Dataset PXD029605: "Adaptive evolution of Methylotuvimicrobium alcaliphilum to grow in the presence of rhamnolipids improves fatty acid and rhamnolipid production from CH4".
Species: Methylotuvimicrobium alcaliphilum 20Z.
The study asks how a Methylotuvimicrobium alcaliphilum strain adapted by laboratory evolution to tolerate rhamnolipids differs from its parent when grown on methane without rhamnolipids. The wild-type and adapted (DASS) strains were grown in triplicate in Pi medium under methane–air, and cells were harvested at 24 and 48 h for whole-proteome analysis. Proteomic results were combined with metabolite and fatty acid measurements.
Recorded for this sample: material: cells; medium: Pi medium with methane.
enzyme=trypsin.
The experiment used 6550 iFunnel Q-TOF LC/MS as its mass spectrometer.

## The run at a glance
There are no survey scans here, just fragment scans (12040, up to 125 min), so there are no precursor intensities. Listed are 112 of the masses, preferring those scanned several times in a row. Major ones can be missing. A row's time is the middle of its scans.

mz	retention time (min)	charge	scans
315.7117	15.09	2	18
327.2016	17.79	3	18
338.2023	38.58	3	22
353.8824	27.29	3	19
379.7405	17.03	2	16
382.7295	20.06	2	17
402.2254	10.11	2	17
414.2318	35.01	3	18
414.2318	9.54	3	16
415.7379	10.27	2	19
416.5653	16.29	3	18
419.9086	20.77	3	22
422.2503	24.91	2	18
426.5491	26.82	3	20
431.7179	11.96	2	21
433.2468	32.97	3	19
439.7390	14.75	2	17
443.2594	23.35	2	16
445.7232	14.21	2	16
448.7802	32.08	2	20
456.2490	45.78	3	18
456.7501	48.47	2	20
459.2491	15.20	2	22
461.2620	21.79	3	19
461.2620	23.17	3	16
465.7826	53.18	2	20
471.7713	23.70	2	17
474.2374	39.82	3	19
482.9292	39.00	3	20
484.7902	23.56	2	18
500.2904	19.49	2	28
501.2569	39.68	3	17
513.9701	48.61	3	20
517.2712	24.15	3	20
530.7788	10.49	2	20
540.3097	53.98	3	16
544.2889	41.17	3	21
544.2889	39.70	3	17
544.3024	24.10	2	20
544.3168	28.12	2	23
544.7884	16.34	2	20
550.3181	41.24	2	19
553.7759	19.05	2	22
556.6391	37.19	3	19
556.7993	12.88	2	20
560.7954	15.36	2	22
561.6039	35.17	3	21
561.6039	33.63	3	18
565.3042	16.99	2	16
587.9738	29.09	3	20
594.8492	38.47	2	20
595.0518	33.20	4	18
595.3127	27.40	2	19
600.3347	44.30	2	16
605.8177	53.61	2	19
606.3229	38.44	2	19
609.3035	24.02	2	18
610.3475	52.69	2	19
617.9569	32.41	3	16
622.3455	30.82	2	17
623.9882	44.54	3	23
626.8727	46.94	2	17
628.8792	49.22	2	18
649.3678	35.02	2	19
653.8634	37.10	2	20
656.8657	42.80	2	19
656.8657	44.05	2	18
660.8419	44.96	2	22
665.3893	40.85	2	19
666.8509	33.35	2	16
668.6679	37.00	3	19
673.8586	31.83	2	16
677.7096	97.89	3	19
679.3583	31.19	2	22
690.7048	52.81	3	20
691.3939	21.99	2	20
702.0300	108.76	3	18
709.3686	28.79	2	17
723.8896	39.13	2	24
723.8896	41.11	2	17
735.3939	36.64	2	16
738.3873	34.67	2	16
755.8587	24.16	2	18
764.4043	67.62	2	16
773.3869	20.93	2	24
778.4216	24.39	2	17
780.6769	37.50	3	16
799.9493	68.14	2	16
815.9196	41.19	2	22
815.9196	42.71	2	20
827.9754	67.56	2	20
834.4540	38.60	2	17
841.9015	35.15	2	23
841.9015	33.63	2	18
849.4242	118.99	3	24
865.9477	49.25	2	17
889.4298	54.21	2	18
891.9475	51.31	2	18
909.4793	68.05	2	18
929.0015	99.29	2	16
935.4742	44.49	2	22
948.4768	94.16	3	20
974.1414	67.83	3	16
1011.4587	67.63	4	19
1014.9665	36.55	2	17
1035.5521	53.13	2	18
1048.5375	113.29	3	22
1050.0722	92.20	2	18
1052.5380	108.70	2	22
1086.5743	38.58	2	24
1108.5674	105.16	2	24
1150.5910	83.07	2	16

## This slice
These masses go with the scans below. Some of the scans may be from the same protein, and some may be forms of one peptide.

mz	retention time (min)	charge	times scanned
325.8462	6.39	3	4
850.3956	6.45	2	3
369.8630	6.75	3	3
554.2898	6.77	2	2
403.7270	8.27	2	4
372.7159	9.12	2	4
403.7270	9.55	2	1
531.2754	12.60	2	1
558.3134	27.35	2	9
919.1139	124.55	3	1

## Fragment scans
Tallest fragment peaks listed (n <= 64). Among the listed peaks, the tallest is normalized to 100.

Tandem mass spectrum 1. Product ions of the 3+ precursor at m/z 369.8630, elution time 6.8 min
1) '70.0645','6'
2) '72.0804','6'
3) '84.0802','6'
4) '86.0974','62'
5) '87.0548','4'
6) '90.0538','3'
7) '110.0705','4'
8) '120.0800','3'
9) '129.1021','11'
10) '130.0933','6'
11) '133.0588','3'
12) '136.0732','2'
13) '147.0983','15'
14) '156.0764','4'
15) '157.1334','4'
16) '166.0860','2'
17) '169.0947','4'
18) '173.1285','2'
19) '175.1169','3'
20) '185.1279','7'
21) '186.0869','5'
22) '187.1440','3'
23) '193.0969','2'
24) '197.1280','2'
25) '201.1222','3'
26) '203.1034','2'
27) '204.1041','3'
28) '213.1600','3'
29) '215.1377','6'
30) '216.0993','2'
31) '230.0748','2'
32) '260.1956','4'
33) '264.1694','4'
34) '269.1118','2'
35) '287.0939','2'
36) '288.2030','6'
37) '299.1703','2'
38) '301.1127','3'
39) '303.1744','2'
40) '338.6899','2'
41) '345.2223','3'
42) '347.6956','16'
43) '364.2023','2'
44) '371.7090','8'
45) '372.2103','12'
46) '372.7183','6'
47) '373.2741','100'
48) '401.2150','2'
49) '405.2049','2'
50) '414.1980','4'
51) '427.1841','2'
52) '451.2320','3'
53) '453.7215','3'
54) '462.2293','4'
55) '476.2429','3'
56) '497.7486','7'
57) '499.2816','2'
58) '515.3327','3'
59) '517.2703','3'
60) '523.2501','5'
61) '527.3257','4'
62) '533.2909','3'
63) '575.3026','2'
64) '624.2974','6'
Peak labels: P immonium 70.0645, K-NH3 immonium 84.0802, L/I immonium 86.0974, N immonium 87.0548, H immonium 110.0705, y1-H2O 129.1021, a2 157.1334, b2 185.1279, y2 260.1956, b3 299.1703, internal AND 301.1127, y6-H2O 2+ 338.6899, y6 2+ 347.6956, y3-NH3 372.2103, y7 2+ 405.2049, b4 414.1980, y8-NH3 2+ 453.7215, y8 2+ 462.2293, y9 2+ 497.7486
Leading candidate: LANDPHAEIK [very strong, 99%]
From: Binding-protein-dependent transport systems inner membrane component (MEALZ_2283, G4SU58)

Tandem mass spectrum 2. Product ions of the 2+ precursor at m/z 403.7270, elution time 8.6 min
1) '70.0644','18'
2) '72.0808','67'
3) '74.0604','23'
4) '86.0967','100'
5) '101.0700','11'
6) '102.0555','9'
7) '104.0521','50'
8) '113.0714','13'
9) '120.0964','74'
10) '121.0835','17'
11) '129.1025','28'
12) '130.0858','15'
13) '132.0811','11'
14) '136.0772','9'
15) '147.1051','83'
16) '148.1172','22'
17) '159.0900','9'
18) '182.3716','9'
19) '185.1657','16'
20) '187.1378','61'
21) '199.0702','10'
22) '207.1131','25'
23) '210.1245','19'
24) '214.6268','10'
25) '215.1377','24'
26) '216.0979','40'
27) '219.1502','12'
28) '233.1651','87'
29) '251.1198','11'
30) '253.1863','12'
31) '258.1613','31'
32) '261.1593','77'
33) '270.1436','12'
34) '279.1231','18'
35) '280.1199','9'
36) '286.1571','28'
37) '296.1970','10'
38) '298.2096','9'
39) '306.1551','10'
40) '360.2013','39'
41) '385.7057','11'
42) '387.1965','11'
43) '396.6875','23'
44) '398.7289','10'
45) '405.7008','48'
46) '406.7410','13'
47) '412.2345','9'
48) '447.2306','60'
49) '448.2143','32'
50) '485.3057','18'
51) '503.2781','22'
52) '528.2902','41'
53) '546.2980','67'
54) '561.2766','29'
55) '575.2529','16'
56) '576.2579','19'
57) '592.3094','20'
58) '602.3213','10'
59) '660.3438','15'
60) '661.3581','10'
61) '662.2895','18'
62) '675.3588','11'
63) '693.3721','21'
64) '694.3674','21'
Peak labels: V immonium 72.0808, L/I immonium 86.0967, internal SGA 216.0979, a2 233.1651, b2 261.1593, y4 360.2013, y5 447.2306, y6-H2O 528.2902, y6 546.2980, y7-H2O 675.3588, y7 693.3721
Leading candidate: IFVSGAGR [very strong, 99%]
From: 3-hexulose-6-phosphate synthase (hpsi2, G4T2U5)

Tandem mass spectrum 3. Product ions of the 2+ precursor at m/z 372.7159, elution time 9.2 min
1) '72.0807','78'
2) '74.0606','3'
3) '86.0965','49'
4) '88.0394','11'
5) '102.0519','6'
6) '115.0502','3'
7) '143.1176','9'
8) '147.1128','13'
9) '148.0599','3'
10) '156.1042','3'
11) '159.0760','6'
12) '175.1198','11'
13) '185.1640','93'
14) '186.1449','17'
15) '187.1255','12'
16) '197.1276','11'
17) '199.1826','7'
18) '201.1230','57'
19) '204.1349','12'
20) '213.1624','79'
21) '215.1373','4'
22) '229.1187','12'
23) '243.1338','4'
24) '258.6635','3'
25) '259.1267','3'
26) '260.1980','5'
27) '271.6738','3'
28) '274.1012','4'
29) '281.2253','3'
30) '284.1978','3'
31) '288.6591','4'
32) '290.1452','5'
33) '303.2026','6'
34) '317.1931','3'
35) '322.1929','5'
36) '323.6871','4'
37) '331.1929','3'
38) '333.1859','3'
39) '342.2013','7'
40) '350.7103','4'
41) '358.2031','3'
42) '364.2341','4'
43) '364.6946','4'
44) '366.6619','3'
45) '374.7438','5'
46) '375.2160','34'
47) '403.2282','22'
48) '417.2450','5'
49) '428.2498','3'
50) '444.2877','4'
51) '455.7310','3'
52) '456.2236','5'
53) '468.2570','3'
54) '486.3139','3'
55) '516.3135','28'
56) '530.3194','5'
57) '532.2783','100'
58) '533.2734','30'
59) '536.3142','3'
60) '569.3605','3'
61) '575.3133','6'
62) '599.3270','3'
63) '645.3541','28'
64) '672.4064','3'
Peak labels: V immonium 72.0807, L/I immonium 86.0965, a1 88.0394, y1 147.1128, a2 201.1230, y2 204.1349, b2 229.1187, y5 2+ 258.6635, y3 303.2026, y4 417.2450, y5 516.3135
Leading candidate: DLVNVGK [very strong, 98%]
From: Binding-protein-dependent transport systems inner membrane component (MEALZ_2283, G4SU58)

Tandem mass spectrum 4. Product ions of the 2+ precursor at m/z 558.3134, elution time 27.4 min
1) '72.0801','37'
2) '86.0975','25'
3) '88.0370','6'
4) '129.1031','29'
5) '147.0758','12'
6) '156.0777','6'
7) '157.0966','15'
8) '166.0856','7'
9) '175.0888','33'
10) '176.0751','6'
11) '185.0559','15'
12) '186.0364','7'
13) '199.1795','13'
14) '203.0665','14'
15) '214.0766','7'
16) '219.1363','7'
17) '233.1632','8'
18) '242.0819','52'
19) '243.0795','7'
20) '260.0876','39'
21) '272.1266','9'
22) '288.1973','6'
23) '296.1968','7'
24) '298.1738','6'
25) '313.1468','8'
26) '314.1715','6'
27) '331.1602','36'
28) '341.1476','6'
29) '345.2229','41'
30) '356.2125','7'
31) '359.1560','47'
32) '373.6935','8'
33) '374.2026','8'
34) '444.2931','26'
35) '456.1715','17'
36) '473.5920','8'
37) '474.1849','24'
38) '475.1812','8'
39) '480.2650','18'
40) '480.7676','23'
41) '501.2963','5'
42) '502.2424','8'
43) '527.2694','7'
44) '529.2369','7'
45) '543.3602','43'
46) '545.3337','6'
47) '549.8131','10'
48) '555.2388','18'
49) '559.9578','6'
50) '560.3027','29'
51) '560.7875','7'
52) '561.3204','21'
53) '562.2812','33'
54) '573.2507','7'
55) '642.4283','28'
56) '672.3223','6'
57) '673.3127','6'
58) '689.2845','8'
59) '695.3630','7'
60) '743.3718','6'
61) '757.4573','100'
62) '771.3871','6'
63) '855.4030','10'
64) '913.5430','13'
Peak labels: no assignments
Leading candidate: no confident match

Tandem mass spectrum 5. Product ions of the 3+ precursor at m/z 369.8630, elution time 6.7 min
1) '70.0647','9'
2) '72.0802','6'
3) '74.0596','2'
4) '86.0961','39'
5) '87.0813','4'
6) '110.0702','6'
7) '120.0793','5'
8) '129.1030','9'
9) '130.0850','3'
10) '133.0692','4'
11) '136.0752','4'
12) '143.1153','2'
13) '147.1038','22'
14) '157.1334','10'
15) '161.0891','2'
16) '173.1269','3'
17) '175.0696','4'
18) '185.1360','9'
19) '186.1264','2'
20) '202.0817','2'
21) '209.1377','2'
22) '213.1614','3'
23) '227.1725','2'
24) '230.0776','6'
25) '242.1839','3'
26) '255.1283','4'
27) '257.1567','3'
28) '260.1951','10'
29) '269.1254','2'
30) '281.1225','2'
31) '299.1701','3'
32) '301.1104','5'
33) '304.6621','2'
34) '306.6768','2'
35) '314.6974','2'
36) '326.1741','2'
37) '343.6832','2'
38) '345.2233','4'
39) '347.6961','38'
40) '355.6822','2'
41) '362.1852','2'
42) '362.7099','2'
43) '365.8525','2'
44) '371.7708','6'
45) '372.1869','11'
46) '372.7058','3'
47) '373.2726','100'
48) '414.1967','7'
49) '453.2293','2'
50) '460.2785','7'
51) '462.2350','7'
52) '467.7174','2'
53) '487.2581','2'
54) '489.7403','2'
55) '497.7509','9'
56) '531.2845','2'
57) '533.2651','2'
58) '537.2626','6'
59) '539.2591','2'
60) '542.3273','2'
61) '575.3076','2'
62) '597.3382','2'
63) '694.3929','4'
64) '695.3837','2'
Same precursor as scan 1 and at about the same time. Recurring here: scan 1's b3, b4, y2, y6 2+, y8 2+ and y9 2+.
Peak labels: P immonium 70.0647, y1 2+ 74.0596, L/I immonium 86.0961, H immonium 110.0702, y1-H2O 129.1030, y1-NH3 130.0850, a2 157.1334, y2-H2O 242.1839, y2 260.1951, b3 299.1701, y6 2+ 347.6961, b4 414.1967, y8-H2O 2+ 453.2293, y4 460.2785, y8 2+ 462.2350, y9 2+ 497.7509, y5 597.3382, y6 694.3929
Leading candidate: LANDPHAEIK [very strong, 99%]
From: Binding-protein-dependent transport systems inner membrane component (MEALZ_2283, G4SU58)

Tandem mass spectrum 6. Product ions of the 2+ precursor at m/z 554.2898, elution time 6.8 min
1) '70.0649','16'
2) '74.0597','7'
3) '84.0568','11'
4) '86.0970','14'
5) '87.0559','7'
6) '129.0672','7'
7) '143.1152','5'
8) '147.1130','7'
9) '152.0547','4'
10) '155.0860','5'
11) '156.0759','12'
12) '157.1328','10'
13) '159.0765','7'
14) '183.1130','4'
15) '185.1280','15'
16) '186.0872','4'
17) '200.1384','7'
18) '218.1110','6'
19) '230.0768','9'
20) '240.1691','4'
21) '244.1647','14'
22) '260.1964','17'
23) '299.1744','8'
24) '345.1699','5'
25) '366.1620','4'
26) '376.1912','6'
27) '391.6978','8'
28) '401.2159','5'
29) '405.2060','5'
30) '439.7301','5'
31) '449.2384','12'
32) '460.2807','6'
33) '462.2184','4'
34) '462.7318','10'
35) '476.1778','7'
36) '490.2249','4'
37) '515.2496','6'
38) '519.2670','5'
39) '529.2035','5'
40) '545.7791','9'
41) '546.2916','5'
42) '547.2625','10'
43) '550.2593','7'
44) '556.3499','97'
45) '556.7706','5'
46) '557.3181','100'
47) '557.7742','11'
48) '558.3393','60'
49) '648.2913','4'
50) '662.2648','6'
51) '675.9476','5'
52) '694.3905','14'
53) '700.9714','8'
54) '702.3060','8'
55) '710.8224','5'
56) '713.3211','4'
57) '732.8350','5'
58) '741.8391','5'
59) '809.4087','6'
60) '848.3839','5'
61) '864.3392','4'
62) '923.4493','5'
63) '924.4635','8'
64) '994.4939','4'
Same neutral mass as scan 1, at another charge and at about the same time. The peaks in common include scan 1's b2, b3, y2 and y7 2+.
Peak labels: P immonium 70.0649, L/I immonium 86.0970, N immonium 87.0559, y1 147.1130, a2 157.1328, b2 185.1280, y2 260.1964, b3 299.1744, y7 2+ 405.2060, y4 460.2807, p-NH3 2+ 545.7791, y6 694.3905, y7 809.4087, b8 848.3839, y8 923.4493, y9 994.4939
Leading candidate: LANDPHAEIK [very strong, 99%]
From: Binding-protein-dependent transport systems inner membrane component (MEALZ_2283, G4SU58)

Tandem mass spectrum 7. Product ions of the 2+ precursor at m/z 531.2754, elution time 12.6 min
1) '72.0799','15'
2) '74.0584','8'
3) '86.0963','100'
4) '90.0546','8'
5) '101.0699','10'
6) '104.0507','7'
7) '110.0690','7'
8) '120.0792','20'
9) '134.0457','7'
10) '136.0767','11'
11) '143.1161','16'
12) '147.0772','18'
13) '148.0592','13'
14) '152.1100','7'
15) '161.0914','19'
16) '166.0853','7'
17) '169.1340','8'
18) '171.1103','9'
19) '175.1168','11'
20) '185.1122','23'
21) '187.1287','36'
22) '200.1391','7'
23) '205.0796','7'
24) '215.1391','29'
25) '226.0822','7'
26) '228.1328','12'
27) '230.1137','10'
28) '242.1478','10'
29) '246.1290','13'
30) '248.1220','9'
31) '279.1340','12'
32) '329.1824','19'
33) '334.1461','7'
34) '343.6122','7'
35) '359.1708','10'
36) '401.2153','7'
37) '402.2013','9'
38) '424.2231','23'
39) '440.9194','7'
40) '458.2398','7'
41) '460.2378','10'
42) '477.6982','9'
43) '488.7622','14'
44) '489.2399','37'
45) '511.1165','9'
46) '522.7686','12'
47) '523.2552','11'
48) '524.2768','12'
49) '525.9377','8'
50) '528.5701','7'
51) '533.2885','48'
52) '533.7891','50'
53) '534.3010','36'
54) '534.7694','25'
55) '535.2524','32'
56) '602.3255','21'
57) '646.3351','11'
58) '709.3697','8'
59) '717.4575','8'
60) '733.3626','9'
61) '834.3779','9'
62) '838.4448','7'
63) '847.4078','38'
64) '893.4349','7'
Peak labels: L/I immonium 86.0963, Q immonium 101.0699, M immonium 104.0507, y1 175.1168, b2 215.1391, b3 329.1824, y4 489.2399, y5 602.3255, y6 733.3626, y7 847.4078
Leading candidate: LTNMLDQAR [strong, 90%]
From: 3-hexulose-6-phosphate synthase (hpsi2, G4T2U5)

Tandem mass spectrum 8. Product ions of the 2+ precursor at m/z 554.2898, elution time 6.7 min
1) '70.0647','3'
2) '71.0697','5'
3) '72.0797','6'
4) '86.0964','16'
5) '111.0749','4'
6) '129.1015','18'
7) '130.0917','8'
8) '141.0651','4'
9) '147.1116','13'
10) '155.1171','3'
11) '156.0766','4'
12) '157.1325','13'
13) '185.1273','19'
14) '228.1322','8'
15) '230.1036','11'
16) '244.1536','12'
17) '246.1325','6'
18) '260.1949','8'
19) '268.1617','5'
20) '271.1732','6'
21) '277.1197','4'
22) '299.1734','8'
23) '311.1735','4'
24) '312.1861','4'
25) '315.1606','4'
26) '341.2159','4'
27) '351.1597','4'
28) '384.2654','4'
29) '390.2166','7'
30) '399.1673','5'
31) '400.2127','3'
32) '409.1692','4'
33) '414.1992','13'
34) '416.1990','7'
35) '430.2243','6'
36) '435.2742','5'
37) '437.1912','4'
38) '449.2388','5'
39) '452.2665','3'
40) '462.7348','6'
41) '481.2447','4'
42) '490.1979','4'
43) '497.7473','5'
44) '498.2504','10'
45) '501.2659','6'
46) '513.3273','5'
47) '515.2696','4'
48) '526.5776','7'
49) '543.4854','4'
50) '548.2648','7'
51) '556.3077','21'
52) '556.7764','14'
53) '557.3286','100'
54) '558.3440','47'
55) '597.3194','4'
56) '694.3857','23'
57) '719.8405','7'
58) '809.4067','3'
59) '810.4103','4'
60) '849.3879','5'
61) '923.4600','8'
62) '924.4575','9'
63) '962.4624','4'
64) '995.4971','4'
Same precursor as scan 6 and at about the same time. The peaks in common include scan 6's b2, b3, y1, y2, y6, y7 and y8.
Peak labels: P immonium 70.0647, L/I immonium 86.0964, y1-H2O 129.1015, y1 147.1116, a2 157.1325, b2 185.1273, y2 260.1949, a3 271.1732, b3 299.1734, b4 414.1992, b9 2+ 481.2447, y9 2+ 497.7473, y6 694.3857, y7 809.4067, y8 923.4600
Leading candidate: LANDPHAEIK [very strong, 98%]
From: Binding-protein-dependent transport systems inner membrane component (MEALZ_2283, G4SU58)

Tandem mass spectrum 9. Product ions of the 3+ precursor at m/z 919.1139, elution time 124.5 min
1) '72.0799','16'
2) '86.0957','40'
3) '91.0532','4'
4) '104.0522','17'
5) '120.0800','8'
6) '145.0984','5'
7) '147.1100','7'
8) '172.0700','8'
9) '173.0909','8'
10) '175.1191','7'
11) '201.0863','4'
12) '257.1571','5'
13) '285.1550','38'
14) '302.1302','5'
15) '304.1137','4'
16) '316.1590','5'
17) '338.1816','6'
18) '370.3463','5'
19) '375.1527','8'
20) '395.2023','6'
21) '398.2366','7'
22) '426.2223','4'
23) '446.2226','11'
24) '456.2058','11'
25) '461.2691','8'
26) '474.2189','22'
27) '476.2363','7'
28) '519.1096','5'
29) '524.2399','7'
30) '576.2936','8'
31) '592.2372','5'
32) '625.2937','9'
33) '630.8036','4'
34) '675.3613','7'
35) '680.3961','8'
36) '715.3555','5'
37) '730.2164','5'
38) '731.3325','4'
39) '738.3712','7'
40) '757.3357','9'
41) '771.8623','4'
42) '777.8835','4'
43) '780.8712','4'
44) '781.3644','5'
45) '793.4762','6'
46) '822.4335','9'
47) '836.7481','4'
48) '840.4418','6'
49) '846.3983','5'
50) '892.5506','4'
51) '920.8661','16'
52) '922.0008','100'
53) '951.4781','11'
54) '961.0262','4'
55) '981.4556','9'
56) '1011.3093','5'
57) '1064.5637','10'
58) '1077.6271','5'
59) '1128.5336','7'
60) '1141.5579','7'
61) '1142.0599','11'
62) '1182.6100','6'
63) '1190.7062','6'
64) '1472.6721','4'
Peak labels: V immonium 72.0799, L/I immonium 86.0957, M immonium 104.0522, F immonium 120.0800, a2 145.0984, y1 147.1100, b2 173.0909, internal TSD 304.1137, y6 2+ 338.1816, b4 375.1527, internal GLVQ 398.2366, a5 446.2226, b5-H2O 456.2058, y4 461.2691, b5 474.2189, y8 2+ 476.2363, y5 576.2936, y6 675.3613, y7 822.4335, b9 840.4418, y8 951.4781, y9 1064.5637, y20 2+ 1141.5579, y20 2+ isotope 1142.0599
Leading candidate: ATSDVPGLVQNFAEMMIEFVDSQVK [strong, 90%]
From: ATP synthase subunit a (atpB, G4SWW3)

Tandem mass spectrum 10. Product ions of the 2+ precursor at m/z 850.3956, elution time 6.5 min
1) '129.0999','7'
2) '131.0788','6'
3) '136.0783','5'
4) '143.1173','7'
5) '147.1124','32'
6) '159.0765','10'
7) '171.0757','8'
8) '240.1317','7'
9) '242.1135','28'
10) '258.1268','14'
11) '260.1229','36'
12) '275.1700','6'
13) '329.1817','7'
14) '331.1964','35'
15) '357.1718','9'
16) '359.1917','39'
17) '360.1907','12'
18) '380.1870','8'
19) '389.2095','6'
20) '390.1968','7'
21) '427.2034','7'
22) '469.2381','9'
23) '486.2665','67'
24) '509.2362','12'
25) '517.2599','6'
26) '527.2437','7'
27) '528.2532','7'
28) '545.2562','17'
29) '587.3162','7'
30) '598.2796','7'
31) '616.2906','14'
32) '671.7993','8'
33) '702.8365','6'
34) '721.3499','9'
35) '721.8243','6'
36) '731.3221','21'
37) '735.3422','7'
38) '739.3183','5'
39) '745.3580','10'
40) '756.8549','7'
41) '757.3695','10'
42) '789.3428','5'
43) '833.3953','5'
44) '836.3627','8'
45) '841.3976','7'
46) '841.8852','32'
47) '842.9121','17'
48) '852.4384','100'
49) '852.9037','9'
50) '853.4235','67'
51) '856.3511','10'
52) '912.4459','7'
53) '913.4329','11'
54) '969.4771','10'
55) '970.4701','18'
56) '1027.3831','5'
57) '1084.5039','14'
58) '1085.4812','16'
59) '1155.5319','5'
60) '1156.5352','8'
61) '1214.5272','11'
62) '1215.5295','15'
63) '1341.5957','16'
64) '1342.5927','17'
Peak labels: y1 147.1124, internal SA 159.0765, b2-H2O 171.0757, b3-H2O 242.1135, b3 260.1229, y2 275.1700, a4 331.1964, b4 359.1917, y3 389.2095, y4-NH3 469.2381, y4 486.2665, a6 517.2599, b6-H2O 527.2437, b6 545.2562, y5 587.3162, b7-H2O 598.2796, b7 616.2906, b8 731.3221, p-H2O 2+ 841.3976, p-NH3 2+ 841.8852, y8 912.4459, y9 969.4771, y10 1084.5039, y11 1155.5319, b13 1214.5272, b13 isotope 1215.5295, y13 1341.5957, y13 isotope 1342.5927
Leading candidate: TSAVGEADGPNNTPNQK [very strong, 99%]
From: OmpA-like domain-containing protein (MEALZ_0586, G4SZZ3)

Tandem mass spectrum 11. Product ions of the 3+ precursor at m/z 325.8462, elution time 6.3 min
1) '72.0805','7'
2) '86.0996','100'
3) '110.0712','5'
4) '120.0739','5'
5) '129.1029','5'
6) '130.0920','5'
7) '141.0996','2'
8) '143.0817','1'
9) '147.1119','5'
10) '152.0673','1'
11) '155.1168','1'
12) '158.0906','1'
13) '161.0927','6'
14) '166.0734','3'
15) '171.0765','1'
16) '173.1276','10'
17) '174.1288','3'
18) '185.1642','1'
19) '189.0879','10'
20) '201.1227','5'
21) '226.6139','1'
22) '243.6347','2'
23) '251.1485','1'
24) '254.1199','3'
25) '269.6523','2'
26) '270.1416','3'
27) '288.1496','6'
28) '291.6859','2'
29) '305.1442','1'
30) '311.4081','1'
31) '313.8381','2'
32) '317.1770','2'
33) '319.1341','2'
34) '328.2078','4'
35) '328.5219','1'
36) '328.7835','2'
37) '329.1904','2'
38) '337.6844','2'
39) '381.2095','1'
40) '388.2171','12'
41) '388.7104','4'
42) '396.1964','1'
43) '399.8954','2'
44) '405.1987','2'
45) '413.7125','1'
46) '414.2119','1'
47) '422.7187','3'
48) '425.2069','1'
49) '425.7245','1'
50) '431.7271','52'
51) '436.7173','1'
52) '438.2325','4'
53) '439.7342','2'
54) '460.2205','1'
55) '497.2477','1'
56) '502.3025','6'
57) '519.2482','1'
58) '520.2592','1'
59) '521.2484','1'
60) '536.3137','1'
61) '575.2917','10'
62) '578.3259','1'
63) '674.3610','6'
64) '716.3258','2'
Peak labels: V immonium 72.0805, H immonium 110.0712, y1-H2O 129.1029, y1 147.1119, a2 173.1276, a2 isotope 174.1288, b2 201.1227, b5 2+ 269.6523, y5 2+ 288.1496, y6 2+ 337.6844, y8-H2O 2+ 422.7187, y8 2+ 431.7271, y4 438.2325, y5 575.2917, y6 674.3610
Leading candidate: ISTVHAGYK [very strong, 99%]
From: OmpA-like domain-containing protein (MEALZ_0586, G4SZZ3)

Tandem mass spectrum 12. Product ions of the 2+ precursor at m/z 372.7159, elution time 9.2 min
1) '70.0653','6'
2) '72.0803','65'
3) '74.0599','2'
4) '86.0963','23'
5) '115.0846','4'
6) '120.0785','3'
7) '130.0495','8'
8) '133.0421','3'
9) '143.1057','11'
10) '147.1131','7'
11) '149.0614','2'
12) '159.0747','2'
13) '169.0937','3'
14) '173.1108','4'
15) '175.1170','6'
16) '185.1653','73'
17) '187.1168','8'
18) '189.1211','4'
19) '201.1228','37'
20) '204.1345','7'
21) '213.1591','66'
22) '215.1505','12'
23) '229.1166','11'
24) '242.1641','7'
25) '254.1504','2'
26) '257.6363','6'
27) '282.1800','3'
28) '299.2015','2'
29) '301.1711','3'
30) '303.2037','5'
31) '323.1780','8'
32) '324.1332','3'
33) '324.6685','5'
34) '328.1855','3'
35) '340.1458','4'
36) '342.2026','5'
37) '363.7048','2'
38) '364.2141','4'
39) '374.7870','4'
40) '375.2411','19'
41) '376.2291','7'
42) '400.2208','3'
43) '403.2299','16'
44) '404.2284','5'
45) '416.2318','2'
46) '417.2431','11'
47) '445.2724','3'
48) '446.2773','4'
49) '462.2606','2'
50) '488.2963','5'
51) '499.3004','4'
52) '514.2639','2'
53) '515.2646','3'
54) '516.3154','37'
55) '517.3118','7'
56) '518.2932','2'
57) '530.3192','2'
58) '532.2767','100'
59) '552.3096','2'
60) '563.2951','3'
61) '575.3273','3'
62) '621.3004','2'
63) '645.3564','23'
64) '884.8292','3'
Same precursor as scan 3 and at about the same time. The peaks in common include scan 3's b2, y1, y2, y3, y4 and y5.
Peak labels: V immonium 72.0803, L/I immonium 86.0963, y1 147.1131, a2 201.1228, y2 204.1345, b2 229.1166, y3 303.2037, b3 328.1855, p-H2O 2+ 363.7048, y4-NH3 400.2208, y4 417.2431, y5 516.3154
Leading candidate: DLVNVGK [very strong, 98%]
From: Binding-protein-dependent transport systems inner membrane component (MEALZ_2283, G4SU58)

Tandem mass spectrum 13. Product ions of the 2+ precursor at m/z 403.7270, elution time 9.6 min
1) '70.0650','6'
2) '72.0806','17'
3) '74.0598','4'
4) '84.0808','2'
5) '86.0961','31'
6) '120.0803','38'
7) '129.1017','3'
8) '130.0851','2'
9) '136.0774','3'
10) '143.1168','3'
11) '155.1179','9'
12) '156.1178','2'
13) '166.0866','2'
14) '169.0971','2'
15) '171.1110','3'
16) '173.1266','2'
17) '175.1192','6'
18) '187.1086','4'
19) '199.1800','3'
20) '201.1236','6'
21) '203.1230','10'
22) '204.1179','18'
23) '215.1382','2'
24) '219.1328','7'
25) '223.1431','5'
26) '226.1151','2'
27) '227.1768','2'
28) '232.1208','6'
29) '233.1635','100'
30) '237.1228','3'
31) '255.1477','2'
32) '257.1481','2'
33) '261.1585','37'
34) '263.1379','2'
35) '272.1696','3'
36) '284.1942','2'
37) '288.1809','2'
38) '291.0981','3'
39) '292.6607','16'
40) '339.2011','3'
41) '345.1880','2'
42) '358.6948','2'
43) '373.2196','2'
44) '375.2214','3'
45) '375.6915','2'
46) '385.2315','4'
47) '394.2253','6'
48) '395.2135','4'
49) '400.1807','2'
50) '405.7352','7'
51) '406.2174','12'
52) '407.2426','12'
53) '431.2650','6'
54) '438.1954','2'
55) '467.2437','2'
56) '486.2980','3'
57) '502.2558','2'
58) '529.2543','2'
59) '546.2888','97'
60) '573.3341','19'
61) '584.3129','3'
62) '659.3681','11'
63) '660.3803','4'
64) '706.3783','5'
Peak labels: V immonium 72.0806, L/I immonium 86.0961, F immonium 120.0803, internal VS-H2O 169.0971, y1 175.1192, internal VS 187.1086, a2 233.1635, b2 261.1585, p-NH3 2+ 395.2135, y6 546.2888
Leading candidate: IFVSGAGR [very weak, 25%]; alternatively something else [moderate, 75%]
From: 3-hexulose-6-phosphate synthase (hpsi2, G4T2U5), if the peptide is right

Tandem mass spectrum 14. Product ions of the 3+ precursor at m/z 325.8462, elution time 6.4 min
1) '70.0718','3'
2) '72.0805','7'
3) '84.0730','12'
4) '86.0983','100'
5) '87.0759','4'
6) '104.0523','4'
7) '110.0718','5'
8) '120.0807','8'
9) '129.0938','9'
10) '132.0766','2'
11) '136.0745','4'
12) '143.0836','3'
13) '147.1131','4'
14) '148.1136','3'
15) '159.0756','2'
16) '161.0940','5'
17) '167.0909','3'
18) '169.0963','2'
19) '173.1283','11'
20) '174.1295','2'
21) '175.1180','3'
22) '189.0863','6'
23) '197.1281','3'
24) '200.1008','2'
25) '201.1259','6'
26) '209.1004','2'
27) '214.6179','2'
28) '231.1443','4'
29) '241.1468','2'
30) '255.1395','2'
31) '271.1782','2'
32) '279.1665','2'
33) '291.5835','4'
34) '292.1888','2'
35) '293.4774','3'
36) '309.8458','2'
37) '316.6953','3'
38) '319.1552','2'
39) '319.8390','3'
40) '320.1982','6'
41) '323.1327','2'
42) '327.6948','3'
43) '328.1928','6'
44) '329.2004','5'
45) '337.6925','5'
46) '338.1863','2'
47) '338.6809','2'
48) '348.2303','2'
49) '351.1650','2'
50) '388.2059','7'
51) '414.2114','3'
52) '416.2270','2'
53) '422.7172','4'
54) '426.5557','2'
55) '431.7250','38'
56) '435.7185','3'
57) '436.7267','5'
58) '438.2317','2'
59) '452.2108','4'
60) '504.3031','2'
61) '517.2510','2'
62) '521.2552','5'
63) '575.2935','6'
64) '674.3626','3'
The same precursor as scan 11 and at about the same time. Recurring here: that scan's b2, y1, y4, y5, y6 and y8 2+.
Peak labels: V immonium 72.0805, L/I immonium 86.0983, H immonium 110.0718, Y immonium 136.0745, y1 147.1131, internal ST-CO 161.0940, a2 173.1283, a2 isotope 174.1295, internal ST 189.0863, b2 201.1259, y7 2+ 388.2059, y8-H2O 2+ 422.7172, y8 2+ 431.7250, y4 438.2317, y5 575.2935, y6 674.3626
Leading candidate: ISTVHAGYK [very strong, 99%]
From: OmpA-like domain-containing protein (MEALZ_0586, G4SZZ3)

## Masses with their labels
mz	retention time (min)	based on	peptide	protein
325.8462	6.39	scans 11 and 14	ISTVHAGYK	OmpA-like domain-containing protein (G4SZZ3)
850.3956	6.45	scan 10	TSAVGEADGPNNTPNQK	OmpA-like domain-containing protein (G4SZZ3)
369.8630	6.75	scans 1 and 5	LANDPHAEIK	Binding-protein-dependent transport systems inner membrane component (G4SU58)
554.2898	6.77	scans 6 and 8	LANDPHAEIK	Binding-protein-dependent transport systems inner membrane component (G4SU58)
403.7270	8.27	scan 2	IFVSGAGR	hpsi2
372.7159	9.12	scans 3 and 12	DLVNVGK	Binding-protein-dependent transport systems inner membrane component (G4SU58)
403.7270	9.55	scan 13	IFVSGAGR (only a guess)	hpsi2, if the peptide is right
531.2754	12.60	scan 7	LTNMLDQAR	hpsi2
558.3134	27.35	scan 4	unknown	-
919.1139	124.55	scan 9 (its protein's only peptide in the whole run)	ATSDVPGLVQNFAEMMIEFVDSQVK	atpB (rests on one peptide)

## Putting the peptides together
- Scans 1, 3, 5, 6, 8 and 12: 2 peptides of Binding-protein-dependent transport systems inner membrane component (MEALZ_2283, G4SU58). These scans cover residues 107-116 and 233-239 of its 338 residues.
- Scans 2 and 7: 2 peptides of 3-hexulose-6-phosphate synthase (hpsi2, G4T2U5). These scans cover residues 239-247 and 249-256 of its 391 residues. Scan 13 may belong here too.
- Scans 10, 11 and 14: 2 peptides of OmpA-like domain-containing protein (MEALZ_0586, G4SZZ3). These scans cover residues 195-211 and 217-225 of its 231 residues.